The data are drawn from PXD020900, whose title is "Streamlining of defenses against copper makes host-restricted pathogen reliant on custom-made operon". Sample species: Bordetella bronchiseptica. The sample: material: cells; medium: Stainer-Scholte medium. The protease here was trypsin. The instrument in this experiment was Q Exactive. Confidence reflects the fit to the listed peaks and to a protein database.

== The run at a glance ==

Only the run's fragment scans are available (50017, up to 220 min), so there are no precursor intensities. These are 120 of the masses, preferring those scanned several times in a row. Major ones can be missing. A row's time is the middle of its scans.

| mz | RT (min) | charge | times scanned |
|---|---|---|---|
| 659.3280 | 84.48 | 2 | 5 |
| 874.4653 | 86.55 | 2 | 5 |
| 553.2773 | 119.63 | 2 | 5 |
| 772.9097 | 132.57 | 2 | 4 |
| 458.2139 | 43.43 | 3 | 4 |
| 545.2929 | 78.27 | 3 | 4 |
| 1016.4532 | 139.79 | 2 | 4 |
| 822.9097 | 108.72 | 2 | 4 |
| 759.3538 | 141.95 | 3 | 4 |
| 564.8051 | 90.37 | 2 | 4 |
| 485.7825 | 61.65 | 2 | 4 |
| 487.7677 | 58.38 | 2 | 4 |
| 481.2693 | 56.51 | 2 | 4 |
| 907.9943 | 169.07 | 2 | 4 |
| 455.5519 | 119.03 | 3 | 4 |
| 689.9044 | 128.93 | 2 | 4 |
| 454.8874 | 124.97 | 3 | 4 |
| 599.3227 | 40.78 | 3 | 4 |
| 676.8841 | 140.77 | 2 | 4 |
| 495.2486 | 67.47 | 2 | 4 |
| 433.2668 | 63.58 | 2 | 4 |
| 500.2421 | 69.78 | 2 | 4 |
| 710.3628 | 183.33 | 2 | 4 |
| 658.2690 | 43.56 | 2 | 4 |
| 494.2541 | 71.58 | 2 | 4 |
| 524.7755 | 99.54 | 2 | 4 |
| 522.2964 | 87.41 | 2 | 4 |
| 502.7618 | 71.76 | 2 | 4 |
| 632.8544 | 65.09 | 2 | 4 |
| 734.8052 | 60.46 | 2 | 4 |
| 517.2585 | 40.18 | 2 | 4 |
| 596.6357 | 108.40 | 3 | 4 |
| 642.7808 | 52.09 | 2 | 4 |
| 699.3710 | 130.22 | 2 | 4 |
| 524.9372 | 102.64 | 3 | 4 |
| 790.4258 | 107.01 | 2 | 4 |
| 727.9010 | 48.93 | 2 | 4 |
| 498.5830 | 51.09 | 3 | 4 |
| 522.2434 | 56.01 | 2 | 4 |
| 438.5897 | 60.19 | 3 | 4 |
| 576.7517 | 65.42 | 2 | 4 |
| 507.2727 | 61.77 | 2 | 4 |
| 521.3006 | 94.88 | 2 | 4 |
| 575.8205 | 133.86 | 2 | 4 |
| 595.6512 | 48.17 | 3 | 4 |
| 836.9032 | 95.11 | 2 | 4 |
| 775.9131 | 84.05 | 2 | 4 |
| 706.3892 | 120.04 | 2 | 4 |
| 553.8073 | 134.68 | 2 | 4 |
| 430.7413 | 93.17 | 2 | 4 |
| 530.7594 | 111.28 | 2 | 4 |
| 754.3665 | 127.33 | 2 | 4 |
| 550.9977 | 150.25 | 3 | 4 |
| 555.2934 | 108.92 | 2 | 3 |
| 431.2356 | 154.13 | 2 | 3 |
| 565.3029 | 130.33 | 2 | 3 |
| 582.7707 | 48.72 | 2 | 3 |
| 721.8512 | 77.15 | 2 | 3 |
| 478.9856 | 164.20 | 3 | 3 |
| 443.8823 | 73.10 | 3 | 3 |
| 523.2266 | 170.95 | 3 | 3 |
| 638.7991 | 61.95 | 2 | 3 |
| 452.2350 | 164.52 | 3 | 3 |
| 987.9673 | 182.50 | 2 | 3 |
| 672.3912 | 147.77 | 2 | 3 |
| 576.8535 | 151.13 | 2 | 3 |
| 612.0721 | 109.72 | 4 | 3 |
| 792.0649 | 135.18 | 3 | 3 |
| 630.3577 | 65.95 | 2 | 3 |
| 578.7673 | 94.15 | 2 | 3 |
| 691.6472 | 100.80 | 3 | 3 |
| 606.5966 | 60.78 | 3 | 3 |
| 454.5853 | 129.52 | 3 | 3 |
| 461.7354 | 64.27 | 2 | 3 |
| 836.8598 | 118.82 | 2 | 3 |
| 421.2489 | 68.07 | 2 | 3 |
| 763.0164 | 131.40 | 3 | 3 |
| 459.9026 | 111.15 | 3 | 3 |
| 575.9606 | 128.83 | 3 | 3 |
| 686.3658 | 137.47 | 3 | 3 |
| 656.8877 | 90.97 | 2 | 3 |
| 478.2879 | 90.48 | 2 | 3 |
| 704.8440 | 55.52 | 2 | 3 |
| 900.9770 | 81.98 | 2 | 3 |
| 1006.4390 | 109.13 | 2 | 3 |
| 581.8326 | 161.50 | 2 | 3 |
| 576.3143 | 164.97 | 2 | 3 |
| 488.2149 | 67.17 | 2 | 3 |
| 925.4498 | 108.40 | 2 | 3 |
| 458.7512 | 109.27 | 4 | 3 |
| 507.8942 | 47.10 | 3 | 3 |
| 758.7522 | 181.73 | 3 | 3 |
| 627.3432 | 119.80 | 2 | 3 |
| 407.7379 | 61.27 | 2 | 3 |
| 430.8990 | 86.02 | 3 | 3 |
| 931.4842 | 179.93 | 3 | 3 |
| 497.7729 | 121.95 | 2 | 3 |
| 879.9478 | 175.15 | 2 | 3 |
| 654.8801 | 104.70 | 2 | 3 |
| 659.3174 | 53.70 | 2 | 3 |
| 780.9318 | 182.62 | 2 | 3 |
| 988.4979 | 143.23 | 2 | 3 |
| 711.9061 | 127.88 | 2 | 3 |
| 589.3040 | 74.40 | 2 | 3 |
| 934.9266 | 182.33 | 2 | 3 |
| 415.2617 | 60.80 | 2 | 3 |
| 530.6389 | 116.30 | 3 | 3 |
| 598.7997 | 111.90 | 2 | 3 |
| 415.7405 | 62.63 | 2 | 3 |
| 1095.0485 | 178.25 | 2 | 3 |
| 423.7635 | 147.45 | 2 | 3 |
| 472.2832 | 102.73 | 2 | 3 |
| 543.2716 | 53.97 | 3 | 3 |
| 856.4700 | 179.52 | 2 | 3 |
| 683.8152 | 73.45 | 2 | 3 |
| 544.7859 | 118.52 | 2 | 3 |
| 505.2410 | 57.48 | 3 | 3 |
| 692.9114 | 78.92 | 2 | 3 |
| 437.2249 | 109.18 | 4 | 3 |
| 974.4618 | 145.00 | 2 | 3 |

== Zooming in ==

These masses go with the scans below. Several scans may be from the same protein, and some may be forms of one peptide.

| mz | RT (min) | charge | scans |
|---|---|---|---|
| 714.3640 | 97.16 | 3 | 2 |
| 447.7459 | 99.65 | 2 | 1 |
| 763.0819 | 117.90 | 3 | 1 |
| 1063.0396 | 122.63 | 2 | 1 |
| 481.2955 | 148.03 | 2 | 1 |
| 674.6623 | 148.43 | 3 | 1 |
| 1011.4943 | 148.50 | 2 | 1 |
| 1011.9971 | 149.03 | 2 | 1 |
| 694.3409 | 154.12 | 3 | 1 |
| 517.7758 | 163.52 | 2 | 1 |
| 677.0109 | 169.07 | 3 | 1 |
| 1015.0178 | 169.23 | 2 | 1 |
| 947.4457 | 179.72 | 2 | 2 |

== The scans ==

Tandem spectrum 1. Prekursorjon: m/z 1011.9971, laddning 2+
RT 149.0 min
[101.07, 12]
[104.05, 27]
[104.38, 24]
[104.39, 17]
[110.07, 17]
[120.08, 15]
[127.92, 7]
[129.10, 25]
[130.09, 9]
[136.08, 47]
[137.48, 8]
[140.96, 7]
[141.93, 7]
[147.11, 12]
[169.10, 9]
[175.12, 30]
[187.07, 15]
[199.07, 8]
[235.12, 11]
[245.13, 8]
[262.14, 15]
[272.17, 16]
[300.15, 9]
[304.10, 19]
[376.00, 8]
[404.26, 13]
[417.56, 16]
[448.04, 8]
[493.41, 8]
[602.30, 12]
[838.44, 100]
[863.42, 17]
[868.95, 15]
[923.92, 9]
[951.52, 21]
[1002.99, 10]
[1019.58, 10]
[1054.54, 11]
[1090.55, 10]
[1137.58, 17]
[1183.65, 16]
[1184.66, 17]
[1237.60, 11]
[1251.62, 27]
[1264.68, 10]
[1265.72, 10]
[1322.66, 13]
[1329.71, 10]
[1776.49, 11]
Suggested sequence: EGLIDEQFNITNEDTRK with an M+1 precursor
Probability: 0.90
Source protein: Flavin reductase (L490_1491, A0ABR4R9L7)
Fragment annotation:
m/z 147.11: y1
m/z 404.26: y3
m/z 863.42: y7
m/z 1090.55: y9
m/z 1237.60: y10
m/z 187.07: b2
m/z 300.15: b3
m/z 129.10: y1-H2O
m/z 130.09: y1-NH3
m/z 1002.99: precursor-NH3²⁺
m/z 101.07: Q immonium
m/z 120.08: F immonium

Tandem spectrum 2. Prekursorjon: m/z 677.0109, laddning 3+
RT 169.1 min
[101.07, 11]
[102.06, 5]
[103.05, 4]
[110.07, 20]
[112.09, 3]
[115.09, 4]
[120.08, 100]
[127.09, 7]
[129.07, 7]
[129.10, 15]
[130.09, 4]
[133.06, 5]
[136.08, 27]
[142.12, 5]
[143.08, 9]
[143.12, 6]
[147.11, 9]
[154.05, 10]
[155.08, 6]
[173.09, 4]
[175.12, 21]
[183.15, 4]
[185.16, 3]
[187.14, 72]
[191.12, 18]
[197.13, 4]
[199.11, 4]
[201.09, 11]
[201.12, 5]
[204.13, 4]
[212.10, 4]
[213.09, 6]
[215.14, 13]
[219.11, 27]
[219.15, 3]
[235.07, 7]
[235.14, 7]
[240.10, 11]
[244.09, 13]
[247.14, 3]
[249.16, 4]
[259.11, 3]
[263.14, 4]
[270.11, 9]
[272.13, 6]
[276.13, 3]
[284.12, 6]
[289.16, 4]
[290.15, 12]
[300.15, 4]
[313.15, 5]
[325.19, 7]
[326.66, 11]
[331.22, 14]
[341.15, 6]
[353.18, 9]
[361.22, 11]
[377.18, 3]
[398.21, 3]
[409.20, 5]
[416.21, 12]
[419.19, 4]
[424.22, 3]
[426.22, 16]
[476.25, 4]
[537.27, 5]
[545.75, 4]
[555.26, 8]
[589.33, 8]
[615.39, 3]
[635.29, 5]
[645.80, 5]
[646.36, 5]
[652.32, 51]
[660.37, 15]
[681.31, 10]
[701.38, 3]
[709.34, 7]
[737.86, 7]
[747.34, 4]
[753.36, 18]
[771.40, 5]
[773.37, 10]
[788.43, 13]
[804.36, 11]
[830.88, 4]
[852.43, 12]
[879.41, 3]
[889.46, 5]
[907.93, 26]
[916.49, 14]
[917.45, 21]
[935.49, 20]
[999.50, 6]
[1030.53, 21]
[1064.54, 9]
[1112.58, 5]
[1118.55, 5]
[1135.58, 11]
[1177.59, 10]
Suggested sequence: (pyro)-QQIADAHGILFVTPEHNR
Probability: 0.99
Source protein: Flavin reductase (L490_1491, A0ABR4R9L7)
Fragment annotation:
m/z 175.12: y1
m/z 289.16: y2
m/z 426.22: y3
m/z 555.26: y4
m/z 652.32: y5
m/z 326.66: y5²⁺
m/z 753.36: y6
m/z 377.18: y6²⁺
m/z 852.43: y7
m/z 999.50: y8
m/z 1112.58: y9
m/z 240.10: b2
m/z 353.18: b3
m/z 424.22: b4
m/z 747.34: b7
m/z 804.36: b8
m/z 917.45: b9
m/z 1030.53: b10
m/z 1177.59: b11
m/z 409.20: y3-NH3
m/z 635.29: y5-NH3
m/z 701.38: y12-H2O²⁺
m/z 212.10: a2
m/z 325.19: a3
m/z 889.46: a9
m/z 300.15: int. IAD
m/z 101.07: Q immonium
m/z 102.06: E immonium
m/z 110.07: H immonium
m/z 112.09: R-NH3 immonium
m/z 120.08: F immonium

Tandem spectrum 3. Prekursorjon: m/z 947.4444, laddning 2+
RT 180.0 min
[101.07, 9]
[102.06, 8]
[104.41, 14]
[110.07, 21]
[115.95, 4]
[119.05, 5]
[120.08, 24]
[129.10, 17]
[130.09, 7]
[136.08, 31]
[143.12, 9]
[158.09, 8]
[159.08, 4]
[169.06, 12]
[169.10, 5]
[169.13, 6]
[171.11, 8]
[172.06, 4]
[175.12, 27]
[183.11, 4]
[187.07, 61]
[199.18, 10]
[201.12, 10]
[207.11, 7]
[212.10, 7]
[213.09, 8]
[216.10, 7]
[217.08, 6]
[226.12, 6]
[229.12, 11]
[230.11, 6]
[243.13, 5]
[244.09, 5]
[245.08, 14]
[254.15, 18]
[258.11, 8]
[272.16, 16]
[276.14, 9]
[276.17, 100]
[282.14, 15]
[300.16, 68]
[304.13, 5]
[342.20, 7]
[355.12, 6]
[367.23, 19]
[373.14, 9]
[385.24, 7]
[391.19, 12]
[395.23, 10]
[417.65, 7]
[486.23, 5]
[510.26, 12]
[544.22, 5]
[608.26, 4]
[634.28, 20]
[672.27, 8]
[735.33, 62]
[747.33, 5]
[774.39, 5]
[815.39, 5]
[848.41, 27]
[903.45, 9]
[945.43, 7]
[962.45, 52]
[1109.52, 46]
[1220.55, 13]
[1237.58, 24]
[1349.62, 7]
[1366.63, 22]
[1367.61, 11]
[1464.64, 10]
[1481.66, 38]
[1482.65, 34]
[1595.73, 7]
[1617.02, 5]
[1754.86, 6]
Suggested sequence: EGLIDEQFNITNEDTR
Probability: 0.99
Source protein: Flavin reductase (L490_1491, A0ABR4R9L7)
Fragment annotation:
m/z 175.12: y1
m/z 276.17: y2
m/z 391.19: y3
m/z 634.28: y5
m/z 735.33: y6
m/z 848.41: y7
m/z 962.45: y8
m/z 1109.52: y9
m/z 1237.58: y10
m/z 1366.63: y11
m/z 1481.66: y12
m/z 187.07: b2
m/z 300.16: b3
m/z 158.09: y1-NH3
m/z 945.43: y8-NH3
m/z 1220.55: y10-NH3
m/z 1464.64: y12-NH3
m/z 169.06: b2-H2O
m/z 282.14: b3-H2O
m/z 395.23: b4-H2O
m/z 510.26: b5-H2O
m/z 102.06: a1
m/z 159.08: a2
m/z 272.16: a3
m/z 143.12: int. GL-CO
m/z 171.11: int. GL
m/z 201.12: int. ID-CO
m/z 216.10: int. TN
m/z 217.08: int. DT
m/z 229.12: int. ID
m/z 230.11: int. EQ-CO
m/z 244.09: int. NE
m/z 245.08: int. DE
m/z 258.11: int. EQ
m/z 276.14: int. QF
m/z 342.20: int. LID
m/z 355.12: int. DEQ-H2O
m/z 373.14: int. DEQ
m/z 101.07: Q immonium
m/z 120.08: F immonium

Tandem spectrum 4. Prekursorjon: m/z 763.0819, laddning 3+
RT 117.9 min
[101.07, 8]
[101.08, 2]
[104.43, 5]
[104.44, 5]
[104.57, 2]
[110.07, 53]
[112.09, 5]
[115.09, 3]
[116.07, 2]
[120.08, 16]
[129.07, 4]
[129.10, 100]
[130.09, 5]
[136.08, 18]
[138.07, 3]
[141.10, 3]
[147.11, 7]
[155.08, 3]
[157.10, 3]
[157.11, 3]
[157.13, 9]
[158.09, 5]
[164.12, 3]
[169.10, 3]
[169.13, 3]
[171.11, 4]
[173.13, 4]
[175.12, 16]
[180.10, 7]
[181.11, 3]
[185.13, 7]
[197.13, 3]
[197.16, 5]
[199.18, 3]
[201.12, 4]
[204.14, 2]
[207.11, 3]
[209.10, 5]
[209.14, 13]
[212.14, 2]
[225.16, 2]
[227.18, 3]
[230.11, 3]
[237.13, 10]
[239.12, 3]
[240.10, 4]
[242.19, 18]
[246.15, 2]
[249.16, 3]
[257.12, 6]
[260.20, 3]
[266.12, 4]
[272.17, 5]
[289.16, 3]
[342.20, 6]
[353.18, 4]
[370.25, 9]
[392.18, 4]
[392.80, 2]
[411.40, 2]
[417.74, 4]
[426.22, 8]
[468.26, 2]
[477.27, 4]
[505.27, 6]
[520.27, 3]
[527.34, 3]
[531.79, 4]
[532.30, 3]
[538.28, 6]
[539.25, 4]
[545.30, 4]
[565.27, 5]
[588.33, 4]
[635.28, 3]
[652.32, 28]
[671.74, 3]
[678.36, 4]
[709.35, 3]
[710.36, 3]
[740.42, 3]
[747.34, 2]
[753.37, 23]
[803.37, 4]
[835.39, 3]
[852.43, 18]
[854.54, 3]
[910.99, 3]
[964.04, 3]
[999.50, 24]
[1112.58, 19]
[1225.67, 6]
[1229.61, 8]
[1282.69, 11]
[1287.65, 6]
Against scan 2, this peptide measures about 258.21 Da heavier. Recurring here: scan 2's y1, y2, y3, y5, y6, y7, y8 and y9.
Suggested sequence: LKQQIADAHGILFVTPEHNR
Probability: 0.99
Source protein: Flavin reductase (L490_1491, A0ABR4R9L7)
Fragment annotation:
m/z 175.12: y1
m/z 289.16: y2
m/z 426.22: y3
m/z 652.32: y5
m/z 753.37: y6
m/z 852.43: y7
m/z 999.50: y8
m/z 1112.58: y9
m/z 1225.67: y10
m/z 1282.69: y11
m/z 242.19: b2
m/z 370.25: b3
m/z 531.79: b10²⁺
m/z 588.33: b11²⁺
m/z 157.11: y1-H2O
m/z 158.09: y1-NH3
m/z 635.28: y5-NH3
m/z 225.16: b2-NH3
m/z 266.12: int. AHG
m/z 101.07: Q immonium
m/z 110.07: H immonium
m/z 112.09: R-NH3 immonium
m/z 120.08: F immonium

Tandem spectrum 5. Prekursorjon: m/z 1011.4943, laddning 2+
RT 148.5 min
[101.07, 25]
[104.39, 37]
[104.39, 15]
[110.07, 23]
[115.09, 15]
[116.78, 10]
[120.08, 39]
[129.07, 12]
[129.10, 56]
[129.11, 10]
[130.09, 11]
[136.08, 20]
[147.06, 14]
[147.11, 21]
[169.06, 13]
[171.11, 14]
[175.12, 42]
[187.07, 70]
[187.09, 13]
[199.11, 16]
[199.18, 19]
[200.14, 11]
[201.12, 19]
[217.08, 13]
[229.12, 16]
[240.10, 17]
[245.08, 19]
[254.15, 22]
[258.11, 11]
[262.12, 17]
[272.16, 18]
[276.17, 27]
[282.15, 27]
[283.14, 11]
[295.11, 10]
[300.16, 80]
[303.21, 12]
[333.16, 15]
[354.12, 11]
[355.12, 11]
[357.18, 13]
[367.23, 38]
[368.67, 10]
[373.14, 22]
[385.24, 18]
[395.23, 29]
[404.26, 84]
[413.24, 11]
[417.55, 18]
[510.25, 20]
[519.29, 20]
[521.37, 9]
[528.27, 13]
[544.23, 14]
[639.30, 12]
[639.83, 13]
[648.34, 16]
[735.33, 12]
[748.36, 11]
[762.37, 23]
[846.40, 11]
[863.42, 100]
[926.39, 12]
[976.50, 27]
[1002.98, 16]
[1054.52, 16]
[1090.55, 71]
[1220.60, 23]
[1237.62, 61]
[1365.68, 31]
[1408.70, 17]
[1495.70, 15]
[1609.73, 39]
Compared with scan 3, the neutral mass is about 128.10 Da heavier. Shared peaks include scan 3's b2 and b3. Moved by the same mass: scan 3's y1 to 303.21 (y2 here), y2 to 404.26 (y3 here), y3 to 519.29 (y4 here), y5 to 762.37 (y6 here), y6 to 863.42 (y7 here).
Suggested sequence: EGLIDEQFNITNEDTRK
Probability: 0.99
Source protein: Flavin reductase (L490_1491, A0ABR4R9L7)
Fragment annotation:
m/z 147.11: y1
m/z 303.21: y2
m/z 404.26: y3
m/z 519.29: y4
m/z 648.34: y5
m/z 762.37: y6
m/z 863.42: y7
m/z 976.50: y8
m/z 1090.55: y9
m/z 1237.62: y10
m/z 1365.68: y11
m/z 1609.73: y13
m/z 187.07: b2
m/z 300.16: b3
m/z 413.24: b4
m/z 528.27: b5
m/z 129.10: y1-H2O
m/z 130.09: y1-NH3
m/z 846.40: y7-NH3
m/z 1220.60: y10-NH3
m/z 169.06: b2-H2O
m/z 282.15: b3-H2O
m/z 395.23: b4-H2O
m/z 510.25: b5-H2O
m/z 639.30: b6-H2O
m/z 272.16: a3
m/z 385.24: a4
m/z 1002.98: precursor-NH3²⁺
m/z 171.11: int. GL
m/z 201.12: int. ID-CO
m/z 217.08: int. DT
m/z 229.12: int. ID
m/z 240.10: int. EQ-H2O
m/z 245.08: int. DE
m/z 258.11: int. EQ
m/z 262.12: int. FN
m/z 355.12: int. DEQ-H2O
m/z 373.14: int. DEQ
m/z 101.07: Q immonium
m/z 120.08: F immonium

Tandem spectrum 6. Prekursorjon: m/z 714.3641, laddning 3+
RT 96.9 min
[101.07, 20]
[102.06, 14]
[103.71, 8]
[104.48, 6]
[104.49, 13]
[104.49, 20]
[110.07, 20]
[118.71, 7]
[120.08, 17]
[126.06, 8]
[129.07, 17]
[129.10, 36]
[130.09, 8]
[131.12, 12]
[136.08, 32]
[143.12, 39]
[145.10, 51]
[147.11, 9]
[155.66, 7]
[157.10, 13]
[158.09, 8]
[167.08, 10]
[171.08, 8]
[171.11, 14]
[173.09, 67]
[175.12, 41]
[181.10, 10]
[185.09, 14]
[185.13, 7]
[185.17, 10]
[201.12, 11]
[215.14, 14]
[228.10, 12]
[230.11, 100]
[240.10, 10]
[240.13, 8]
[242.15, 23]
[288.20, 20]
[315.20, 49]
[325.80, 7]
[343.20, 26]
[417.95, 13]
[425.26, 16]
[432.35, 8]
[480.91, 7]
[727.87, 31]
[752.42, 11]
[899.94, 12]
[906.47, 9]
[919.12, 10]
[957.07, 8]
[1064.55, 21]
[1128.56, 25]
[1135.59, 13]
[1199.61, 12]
Suggested sequence: TAGIVGTSPSAAGTAM(ox)AQQHLR
Probability: 0.90
Source protein: Flavin reductase (L490_1491, A0ABR4R9L7)
Fragment annotation:
m/z 175.12: y1
m/z 288.20: y2
m/z 425.26: y3
m/z 752.42: y6
m/z 1128.56: y10
m/z 1199.61: y11
m/z 727.87: y14²⁺
m/z 899.94: y18²⁺
m/z 173.09: b2
m/z 230.11: b3
m/z 343.20: b4
m/z 158.09: y1-NH3
m/z 145.10: a2
m/z 315.20: a4
m/z 129.07: int. AG
m/z 129.10: int. VG-CO
m/z 143.12: int. GI-CO
m/z 157.10: int. VG
m/z 167.08: int. SP-H2O
m/z 171.11: int. GI
m/z 185.09: int. SP
m/z 242.15: int. AGI
m/z 101.07: Q immonium
m/z 110.07: H immonium

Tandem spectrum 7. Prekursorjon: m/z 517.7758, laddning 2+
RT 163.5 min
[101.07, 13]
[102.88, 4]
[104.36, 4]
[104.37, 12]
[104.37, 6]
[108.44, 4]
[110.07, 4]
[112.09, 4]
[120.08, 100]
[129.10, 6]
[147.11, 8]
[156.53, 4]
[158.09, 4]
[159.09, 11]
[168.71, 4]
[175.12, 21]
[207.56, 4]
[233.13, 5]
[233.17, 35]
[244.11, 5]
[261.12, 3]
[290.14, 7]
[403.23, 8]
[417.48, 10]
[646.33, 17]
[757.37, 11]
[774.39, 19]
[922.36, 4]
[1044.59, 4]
Suggested sequence: FLQGWLDR
Probability: 0.99
Source protein: Flavin reductase (L490_1491, A0ABR4R9L7)
Fragment annotation:
m/z 175.12: y1
m/z 290.14: y2
m/z 403.23: y3
m/z 646.33: y5
m/z 774.39: y6
m/z 158.09: y1-NH3
m/z 757.37: y6-NH3
m/z 233.17: a2
m/z 244.11: int. GW
m/z 101.07: Q immonium
m/z 112.09: R-NH3 immonium
m/z 120.08: F immonium
m/z 159.09: W immonium

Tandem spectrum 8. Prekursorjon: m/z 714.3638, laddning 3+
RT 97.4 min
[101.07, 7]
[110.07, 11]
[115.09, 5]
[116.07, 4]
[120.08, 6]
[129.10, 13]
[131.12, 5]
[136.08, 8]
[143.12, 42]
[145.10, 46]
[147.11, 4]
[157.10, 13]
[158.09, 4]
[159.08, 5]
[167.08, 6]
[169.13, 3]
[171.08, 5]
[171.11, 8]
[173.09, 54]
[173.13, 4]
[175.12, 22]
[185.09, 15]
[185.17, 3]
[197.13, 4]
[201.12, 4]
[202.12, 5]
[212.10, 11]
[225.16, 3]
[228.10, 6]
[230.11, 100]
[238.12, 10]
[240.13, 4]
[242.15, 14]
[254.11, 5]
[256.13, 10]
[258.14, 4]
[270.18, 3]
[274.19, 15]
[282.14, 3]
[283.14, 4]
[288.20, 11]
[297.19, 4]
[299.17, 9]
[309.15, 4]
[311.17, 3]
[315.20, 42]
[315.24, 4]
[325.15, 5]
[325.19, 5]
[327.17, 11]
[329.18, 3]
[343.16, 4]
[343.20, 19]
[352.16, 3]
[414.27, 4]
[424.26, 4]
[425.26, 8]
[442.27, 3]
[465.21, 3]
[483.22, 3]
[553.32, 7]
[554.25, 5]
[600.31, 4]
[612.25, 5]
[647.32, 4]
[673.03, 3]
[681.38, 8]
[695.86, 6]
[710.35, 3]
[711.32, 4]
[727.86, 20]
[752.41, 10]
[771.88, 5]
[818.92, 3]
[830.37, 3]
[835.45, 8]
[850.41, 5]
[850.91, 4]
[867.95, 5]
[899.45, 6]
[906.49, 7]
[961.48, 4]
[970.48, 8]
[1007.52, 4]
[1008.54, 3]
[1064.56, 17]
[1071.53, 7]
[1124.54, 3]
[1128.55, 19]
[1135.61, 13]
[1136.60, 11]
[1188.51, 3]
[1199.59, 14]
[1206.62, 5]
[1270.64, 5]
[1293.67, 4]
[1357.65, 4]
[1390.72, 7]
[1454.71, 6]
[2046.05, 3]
Same precursor as scan 6. Shared peaks include that scan's b4, y1, y2, y3, y6, y10, y11 and y14²⁺.
Suggested sequence: TAGIVGTSPSAAGTAM(ox)AQQHLR
Probability: 0.99
Source protein: Flavin reductase (L490_1491, A0ABR4R9L7)
Fragment annotation:
m/z 175.12: y1
m/z 288.20: y2
m/z 425.26: y3
m/z 553.32: y4
m/z 681.38: y5
m/z 752.41: y6
m/z 899.45: y7
m/z 970.48: y8
m/z 1071.53: y9
m/z 1128.55: y10
m/z 1199.59: y11
m/z 600.31: y11²⁺
m/z 1270.64: y12
m/z 1357.65: y13
m/z 1454.71: y14
m/z 727.86: y14²⁺
m/z 850.41: y17²⁺
m/z 173.09: b2
m/z 230.11: b3
m/z 343.20: b4
m/z 442.27: b5
m/z 158.09: y1-NH3
m/z 835.45: y7-CH4SO
m/z 906.49: y8-CH4SO
m/z 1064.56: y10-CH4SO
m/z 1293.67: y13-CH4SO
m/z 1390.72: y14-CH4SO
m/z 695.86: y14-CH4SO²⁺
m/z 212.10: b3-H2O
m/z 325.19: b4-H2O
m/z 424.26: b5-H2O
m/z 145.10: a2
m/z 202.12: a3
m/z 315.20: a4
m/z 129.10: int. VG-CO
m/z 143.12: int. GI-CO
m/z 157.10: int. VG
m/z 159.08: int. GT
m/z 167.08: int. SP-H2O
m/z 171.11: int. GI
m/z 185.09: int. SP
m/z 238.12: int. PSA-H2O
m/z 240.13: int. VGT-H2O
m/z 242.15: int. AGI
m/z 256.13: int. PSA
m/z 258.14: int. VGT
m/z 270.18: int. GIV
m/z 327.17: int. PSAA
m/z 343.16: int. GTSP
m/z 101.07: Q immonium
m/z 110.07: H immonium

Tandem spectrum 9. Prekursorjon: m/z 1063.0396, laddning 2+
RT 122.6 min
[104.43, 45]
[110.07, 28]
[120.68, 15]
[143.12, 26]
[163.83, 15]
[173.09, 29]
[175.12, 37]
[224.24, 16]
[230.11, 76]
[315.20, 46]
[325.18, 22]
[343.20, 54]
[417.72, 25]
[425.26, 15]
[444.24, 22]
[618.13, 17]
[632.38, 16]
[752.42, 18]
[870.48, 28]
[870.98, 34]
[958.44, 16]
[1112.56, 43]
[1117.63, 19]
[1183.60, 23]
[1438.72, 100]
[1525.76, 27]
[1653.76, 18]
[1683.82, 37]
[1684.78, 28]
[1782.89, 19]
Relative to scan 8, this peptide measures about 16.00 Da lighter. Shared peaks include scan 8's b2, b3, b4, y1, y3 and y6. Moved by the same mass: that scan's y10 to 1112.56, y11 to 1183.60, y14 to 1438.72.
Suggested sequence: TAGIVGTSPSAAGTAMAQQHLR
Probability: 0.99
Source protein: Flavin reductase (L490_1491, A0ABR4R9L7)
Fragment annotation:
m/z 175.12: y1
m/z 425.26: y3
m/z 752.42: y6
m/z 1112.56: y10
m/z 1183.60: y11
m/z 1438.72: y14
m/z 1525.76: y15
m/z 1683.82: y17
m/z 1782.89: y18
m/z 173.09: b2
m/z 230.11: b3
m/z 343.20: b4
m/z 325.18: b4-H2O
m/z 315.20: a4
m/z 110.07: H immonium

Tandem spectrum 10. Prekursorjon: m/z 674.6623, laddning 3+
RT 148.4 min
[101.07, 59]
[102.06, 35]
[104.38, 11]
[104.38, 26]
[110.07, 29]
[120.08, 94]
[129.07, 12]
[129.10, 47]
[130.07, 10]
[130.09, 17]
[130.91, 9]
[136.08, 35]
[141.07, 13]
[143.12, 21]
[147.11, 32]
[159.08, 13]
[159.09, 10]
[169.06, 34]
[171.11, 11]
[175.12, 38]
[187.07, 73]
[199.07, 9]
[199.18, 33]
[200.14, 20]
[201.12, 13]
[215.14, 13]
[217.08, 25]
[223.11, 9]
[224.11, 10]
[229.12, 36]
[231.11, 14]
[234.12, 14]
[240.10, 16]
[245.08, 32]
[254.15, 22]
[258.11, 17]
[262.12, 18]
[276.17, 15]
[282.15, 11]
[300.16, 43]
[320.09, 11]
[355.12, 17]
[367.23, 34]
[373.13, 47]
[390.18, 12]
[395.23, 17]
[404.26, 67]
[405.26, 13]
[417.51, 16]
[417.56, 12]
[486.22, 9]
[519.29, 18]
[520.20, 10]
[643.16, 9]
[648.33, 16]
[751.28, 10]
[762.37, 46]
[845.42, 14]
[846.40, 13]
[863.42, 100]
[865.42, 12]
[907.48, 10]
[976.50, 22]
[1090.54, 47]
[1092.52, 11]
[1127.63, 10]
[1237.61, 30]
Same neutral mass as scan 5, at another charge and at about the same time. Recurring here: scan 5's y3, y4, y5, y6, y7, y8, y9 and y10.
Suggested sequence: EGLIDEQFNITNEDTRK
Probability: 0.99
Source protein: Flavin reductase (L490_1491, A0ABR4R9L7)
Fragment annotation:
m/z 147.11: y1
m/z 404.26: y3
m/z 519.29: y4
m/z 648.33: y5
m/z 762.37: y6
m/z 863.42: y7
m/z 976.50: y8
m/z 1090.54: y9
m/z 1237.61: y10
m/z 187.07: b2
m/z 300.16: b3
m/z 129.10: y1-H2O
m/z 130.09: y1-NH3
m/z 845.42: y7-H2O
m/z 846.40: y7-NH3
m/z 169.06: b2-H2O
m/z 282.15: b3-H2O
m/z 395.23: b4-H2O
m/z 102.06: a1
m/z 159.08: a2
m/z 143.12: int. GL-CO
m/z 171.11: int. GL
m/z 199.07: int. DT-H2O
m/z 201.12: int. ID-CO
m/z 215.14: int. IT
m/z 217.08: int. DT
m/z 229.12: int. ID
m/z 234.12: int. FN-CO
m/z 240.10: int. EQ-H2O
m/z 245.08: int. DE
m/z 258.11: int. EQ
m/z 262.12: int. FN
m/z 355.12: int. DEQ-H2O
m/z 373.13: int. DEQ
m/z 390.18: int. QFN
m/z 520.20: int. DEQF
m/z 101.07: Q immonium
m/z 120.08: F immonium

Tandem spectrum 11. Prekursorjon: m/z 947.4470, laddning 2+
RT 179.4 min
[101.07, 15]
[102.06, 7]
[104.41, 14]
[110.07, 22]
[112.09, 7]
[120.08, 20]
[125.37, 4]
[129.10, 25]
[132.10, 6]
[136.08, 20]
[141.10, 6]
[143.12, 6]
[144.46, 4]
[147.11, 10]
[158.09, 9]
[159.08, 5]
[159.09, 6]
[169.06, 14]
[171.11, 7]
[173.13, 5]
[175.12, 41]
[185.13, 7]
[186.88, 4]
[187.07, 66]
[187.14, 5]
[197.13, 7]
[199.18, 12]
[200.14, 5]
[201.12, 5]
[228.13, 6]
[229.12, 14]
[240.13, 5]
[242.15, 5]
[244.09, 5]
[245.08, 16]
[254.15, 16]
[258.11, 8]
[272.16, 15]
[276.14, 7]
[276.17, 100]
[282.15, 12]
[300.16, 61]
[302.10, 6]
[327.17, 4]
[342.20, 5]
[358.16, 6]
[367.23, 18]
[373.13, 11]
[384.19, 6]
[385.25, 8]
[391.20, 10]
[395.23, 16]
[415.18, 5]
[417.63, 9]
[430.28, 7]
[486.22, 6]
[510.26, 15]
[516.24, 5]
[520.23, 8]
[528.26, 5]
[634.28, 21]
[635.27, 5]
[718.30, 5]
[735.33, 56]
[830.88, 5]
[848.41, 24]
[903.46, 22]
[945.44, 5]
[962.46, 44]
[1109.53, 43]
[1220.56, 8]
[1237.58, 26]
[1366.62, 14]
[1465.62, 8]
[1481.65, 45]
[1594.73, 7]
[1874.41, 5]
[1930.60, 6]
The same precursor as scan 3. Shared peaks include that scan's y5, y6, y7, y8, y9, y10, y11 and y12.
Suggested sequence: EGLIDEQFNITNEDTR
Probability: 0.99
Source protein: Flavin reductase (L490_1491, A0ABR4R9L7)
Fragment annotation:
m/z 175.12: y1
m/z 276.17: y2
m/z 391.20: y3
m/z 520.23: y4
m/z 634.28: y5
m/z 735.33: y6
m/z 848.41: y7
m/z 962.46: y8
m/z 1109.53: y9
m/z 1237.58: y10
m/z 1366.62: y11
m/z 1481.65: y12
m/z 1594.73: y13
m/z 187.07: b2
m/z 300.16: b3
m/z 528.26: b5
m/z 158.09: y1-NH3
m/z 718.30: y6-NH3
m/z 1220.56: y10-NH3
m/z 169.06: b2-H2O
m/z 282.15: b3-H2O
m/z 395.23: b4-H2O
m/z 510.26: b5-H2O
m/z 102.06: a1
m/z 159.08: a2
m/z 272.16: a3
m/z 143.12: int. GL-CO
m/z 171.11: int. GL
m/z 200.14: int. NI-CO
m/z 201.12: int. ID-CO
m/z 228.13: int. NI
m/z 229.12: int. ID
m/z 244.09: int. NE
m/z 245.08: int. DE
m/z 258.11: int. EQ
m/z 276.14: int. QF
m/z 342.20: int. LID
m/z 358.16: int. IDE
m/z 373.13: int. DEQ
m/z 486.22: int. IDEQ
m/z 101.07: Q immonium
m/z 112.09: R-NH3 immonium
m/z 120.08: F immonium

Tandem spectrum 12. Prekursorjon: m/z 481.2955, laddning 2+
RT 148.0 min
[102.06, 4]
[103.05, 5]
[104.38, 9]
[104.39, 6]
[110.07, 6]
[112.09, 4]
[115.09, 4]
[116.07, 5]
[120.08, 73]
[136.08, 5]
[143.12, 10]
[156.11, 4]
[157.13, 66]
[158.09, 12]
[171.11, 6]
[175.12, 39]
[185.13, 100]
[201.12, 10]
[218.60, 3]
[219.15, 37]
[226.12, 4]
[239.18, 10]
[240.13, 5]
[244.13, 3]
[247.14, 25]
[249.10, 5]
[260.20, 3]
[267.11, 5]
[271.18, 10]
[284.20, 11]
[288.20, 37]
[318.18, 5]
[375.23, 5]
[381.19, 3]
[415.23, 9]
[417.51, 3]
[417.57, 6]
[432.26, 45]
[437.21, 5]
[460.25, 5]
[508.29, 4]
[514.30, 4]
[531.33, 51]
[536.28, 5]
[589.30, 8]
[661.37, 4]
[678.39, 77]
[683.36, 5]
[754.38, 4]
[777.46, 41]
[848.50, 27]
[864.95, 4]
Suggested sequence: IAVFVGSLR
Probability: 0.99
Source protein: Flavin reductase (L490_1491, A0ABR4R9L7)
Fragment annotation:
m/z 175.12: y1
m/z 288.20: y2
m/z 375.23: y3
m/z 432.26: y4
m/z 531.33: y5
m/z 678.39: y6
m/z 777.46: y7
m/z 848.50: y8
m/z 185.13: b2
m/z 284.20: b3
m/z 158.09: y1-NH3
m/z 271.18: y2-NH3
m/z 415.23: y4-NH3
m/z 514.30: y5-NH3
m/z 661.37: y6-NH3
m/z 157.13: a2
m/z 143.12: int. AV-CO
m/z 171.11: int. AV
m/z 201.12: int. SL
m/z 219.15: int. VF-CO
m/z 226.12: int. VGS-H2O
m/z 244.13: int. VGS
m/z 247.14: int. VF
m/z 318.18: int. AVF
m/z 112.09: R-NH3 immonium
m/z 120.08: F immonium
Likely interfering peptide: EHIGVFAVEGDLR, charge 3, m/z 481.25; its peaks: b2 267.11, b4 437.21, y4 460.25, b5 536.28, y5 589.30

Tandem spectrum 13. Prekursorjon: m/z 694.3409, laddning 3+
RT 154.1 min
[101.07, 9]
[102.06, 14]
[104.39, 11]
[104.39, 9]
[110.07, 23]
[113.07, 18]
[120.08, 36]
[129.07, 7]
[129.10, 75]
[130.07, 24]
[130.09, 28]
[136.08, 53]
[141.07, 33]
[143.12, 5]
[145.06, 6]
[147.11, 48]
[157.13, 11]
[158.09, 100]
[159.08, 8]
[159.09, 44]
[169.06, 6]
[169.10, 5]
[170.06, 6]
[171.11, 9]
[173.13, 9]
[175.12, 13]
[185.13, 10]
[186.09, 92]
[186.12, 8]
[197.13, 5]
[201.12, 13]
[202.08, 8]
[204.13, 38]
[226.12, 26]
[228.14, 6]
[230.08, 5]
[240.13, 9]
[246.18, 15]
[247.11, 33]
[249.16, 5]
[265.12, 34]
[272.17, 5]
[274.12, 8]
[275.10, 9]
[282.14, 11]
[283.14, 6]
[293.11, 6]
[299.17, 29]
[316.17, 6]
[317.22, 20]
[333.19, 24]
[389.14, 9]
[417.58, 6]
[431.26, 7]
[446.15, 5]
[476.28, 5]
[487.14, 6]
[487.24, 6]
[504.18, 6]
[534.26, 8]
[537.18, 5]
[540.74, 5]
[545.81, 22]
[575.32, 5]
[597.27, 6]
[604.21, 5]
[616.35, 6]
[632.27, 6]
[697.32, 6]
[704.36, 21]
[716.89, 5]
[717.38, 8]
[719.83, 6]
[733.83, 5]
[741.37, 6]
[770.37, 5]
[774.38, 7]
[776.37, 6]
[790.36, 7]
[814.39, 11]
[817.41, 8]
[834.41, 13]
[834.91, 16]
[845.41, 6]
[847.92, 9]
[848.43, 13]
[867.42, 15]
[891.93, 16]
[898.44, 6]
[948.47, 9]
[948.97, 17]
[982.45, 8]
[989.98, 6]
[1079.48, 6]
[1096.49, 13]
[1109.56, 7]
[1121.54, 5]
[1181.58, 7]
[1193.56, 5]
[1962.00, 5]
Suggested sequence: NAIDWGSRPWGHNSWIGK
Probability: 0.99
Source protein: Flavin reductase (L490_1491, A0ABR4R9L7)
Fragment annotation:
m/z 147.11: y1
m/z 204.13: y2
m/z 317.22: y3
m/z 704.36: y6
m/z 898.44: y8
m/z 1181.58: y10
m/z 741.37: y13²⁺
m/z 834.41: y14²⁺
m/z 891.93: y15²⁺
m/z 948.47: y16²⁺
m/z 186.09: b2
m/z 299.17: b3
m/z 129.10: y1-H2O
m/z 130.09: y1-NH3
m/z 186.12: y2-H2O
m/z 534.26: y9-NH3²⁺
m/z 169.06: b2-NH3
m/z 282.14: b3-NH3
m/z 158.09: a2
m/z 487.24: int. WGSR
m/z 110.07: H immonium
m/z 159.09: W immonium
m/z 834.91: y14²⁺ isotope
m/z 948.97: y16²⁺ isotope

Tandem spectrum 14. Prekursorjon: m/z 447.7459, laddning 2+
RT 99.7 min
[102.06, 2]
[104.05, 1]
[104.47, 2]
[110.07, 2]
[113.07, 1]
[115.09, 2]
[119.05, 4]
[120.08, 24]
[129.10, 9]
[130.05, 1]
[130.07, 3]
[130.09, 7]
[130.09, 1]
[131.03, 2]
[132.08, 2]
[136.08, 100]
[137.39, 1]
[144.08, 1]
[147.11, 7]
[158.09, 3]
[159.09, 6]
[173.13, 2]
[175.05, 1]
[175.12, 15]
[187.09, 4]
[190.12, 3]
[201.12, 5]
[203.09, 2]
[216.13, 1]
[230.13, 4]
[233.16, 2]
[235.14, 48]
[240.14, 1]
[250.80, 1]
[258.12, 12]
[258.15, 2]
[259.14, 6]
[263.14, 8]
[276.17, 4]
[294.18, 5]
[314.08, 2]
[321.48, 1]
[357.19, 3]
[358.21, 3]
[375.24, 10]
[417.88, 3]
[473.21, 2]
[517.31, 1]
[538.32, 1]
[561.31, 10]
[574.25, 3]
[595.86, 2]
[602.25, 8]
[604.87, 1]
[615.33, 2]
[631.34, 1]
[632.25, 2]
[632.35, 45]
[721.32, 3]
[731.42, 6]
Suggested sequence: YVAWVTR
Probability: 0.99
Source protein: Flavin reductase (L490_1491, A0ABR4R9L7)
Fragment annotation:
m/z 175.12: y1
m/z 276.17: y2
m/z 375.24: y3
m/z 561.31: y4
m/z 632.35: y5
m/z 731.42: y6
m/z 263.14: b2
m/z 158.09: y1-NH3
m/z 258.15: y2-H2O
m/z 259.14: y2-NH3
m/z 358.21: y3-NH3
m/z 235.14: a2
m/z 173.13: int. VT-CO
m/z 201.12: int. VT
m/z 230.13: int. AW-CO
m/z 258.12: int. AW
m/z 357.19: int. VAW
m/z 136.08: Y immonium
m/z 159.09: W immonium

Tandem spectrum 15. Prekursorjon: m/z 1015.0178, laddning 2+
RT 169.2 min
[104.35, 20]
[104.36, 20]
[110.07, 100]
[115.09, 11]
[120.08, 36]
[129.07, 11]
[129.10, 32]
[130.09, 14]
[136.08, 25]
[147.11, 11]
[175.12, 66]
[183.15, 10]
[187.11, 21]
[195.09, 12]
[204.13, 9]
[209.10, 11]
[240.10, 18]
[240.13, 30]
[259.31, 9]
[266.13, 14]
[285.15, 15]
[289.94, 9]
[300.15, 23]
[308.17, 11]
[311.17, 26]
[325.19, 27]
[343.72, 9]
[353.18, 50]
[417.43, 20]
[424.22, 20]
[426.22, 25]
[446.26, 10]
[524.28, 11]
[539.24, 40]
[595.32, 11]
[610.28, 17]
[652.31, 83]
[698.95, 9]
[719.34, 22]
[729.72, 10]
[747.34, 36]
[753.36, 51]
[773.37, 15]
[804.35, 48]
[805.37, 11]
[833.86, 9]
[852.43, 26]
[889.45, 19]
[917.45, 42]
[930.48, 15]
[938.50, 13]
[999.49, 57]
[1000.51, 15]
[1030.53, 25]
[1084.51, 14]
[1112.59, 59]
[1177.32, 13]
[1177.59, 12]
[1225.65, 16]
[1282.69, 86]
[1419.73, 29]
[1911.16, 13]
Same neutral mass as scan 2, in a different charge state and at about the same time. Recurring here: scan 2's b11, y1, y3, y5, y6, y7, y8 and y9.
Suggested sequence: (pyro)-QQIADAHGILFVTPEHNR
Probability: 0.99
Source protein: Flavin reductase (L490_1491, A0ABR4R9L7)
Fragment annotation:
m/z 175.12: y1
m/z 426.22: y3
m/z 652.31: y5
m/z 753.36: y6
m/z 852.43: y7
m/z 999.49: y8
m/z 1112.59: y9
m/z 1225.65: y10
m/z 1282.69: y11
m/z 1419.73: y12
m/z 240.10: b2
m/z 353.18: b3
m/z 424.22: b4
m/z 539.24: b5
m/z 610.28: b6
m/z 747.34: b7
m/z 804.35: b8
m/z 917.45: b9
m/z 1030.53: b10
m/z 1177.59: b11
m/z 325.19: a3
m/z 719.34: a7
m/z 889.45: a9
m/z 195.09: int. HG
m/z 209.10: int. AH
m/z 266.13: int. AHG
m/z 300.15: int. IAD
m/z 308.17: int. HGI
m/z 110.07: H immonium
m/z 120.08: F immonium

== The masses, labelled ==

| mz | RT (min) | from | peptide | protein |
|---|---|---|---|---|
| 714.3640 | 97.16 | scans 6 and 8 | TAGIVGTSPSAAGTAM(ox)AQQHLR | Flavin reductase (A0ABR4R9L7) |
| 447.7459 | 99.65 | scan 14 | YVAWVTR | Flavin reductase (A0ABR4R9L7) |
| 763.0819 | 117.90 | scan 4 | LKQQIADAHGILFVTPEHNR | Flavin reductase (A0ABR4R9L7) |
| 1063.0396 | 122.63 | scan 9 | TAGIVGTSPSAAGTAMAQQHLR | Flavin reductase (A0ABR4R9L7) |
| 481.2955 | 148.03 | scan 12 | IAVFVGSLR | Flavin reductase (A0ABR4R9L7) |
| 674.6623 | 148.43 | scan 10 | EGLIDEQFNITNEDTRK | Flavin reductase (A0ABR4R9L7) |
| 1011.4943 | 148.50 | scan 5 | EGLIDEQFNITNEDTRK | Flavin reductase (A0ABR4R9L7) |
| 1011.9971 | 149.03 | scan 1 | EGLIDEQFNITNEDTRK with an M+1 precursor | Flavin reductase (A0ABR4R9L7) |
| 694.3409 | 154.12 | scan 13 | NAIDWGSRPWGHNSWIGK | Flavin reductase (A0ABR4R9L7) |
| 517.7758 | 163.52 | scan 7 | FLQGWLDR | Flavin reductase (A0ABR4R9L7) |
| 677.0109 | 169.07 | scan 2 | (pyro)-QQIADAHGILFVTPEHNR | Flavin reductase (A0ABR4R9L7) |
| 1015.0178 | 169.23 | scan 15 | (pyro)-QQIADAHGILFVTPEHNR | Flavin reductase (A0ABR4R9L7) |
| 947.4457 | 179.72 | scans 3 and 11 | EGLIDEQFNITNEDTR | Flavin reductase (A0ABR4R9L7) |

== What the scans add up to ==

- Scans 1, 2, 3, 4, 5, 6, 7, 8, 9, 10, 11, 12, 13, 14 and 15: 9 peptides of Flavin reductase (L490_1491, A0ABR4R9L7). These scans cover residues 6-14, 62-81, 89-128 and 150-181 of its 184 residues.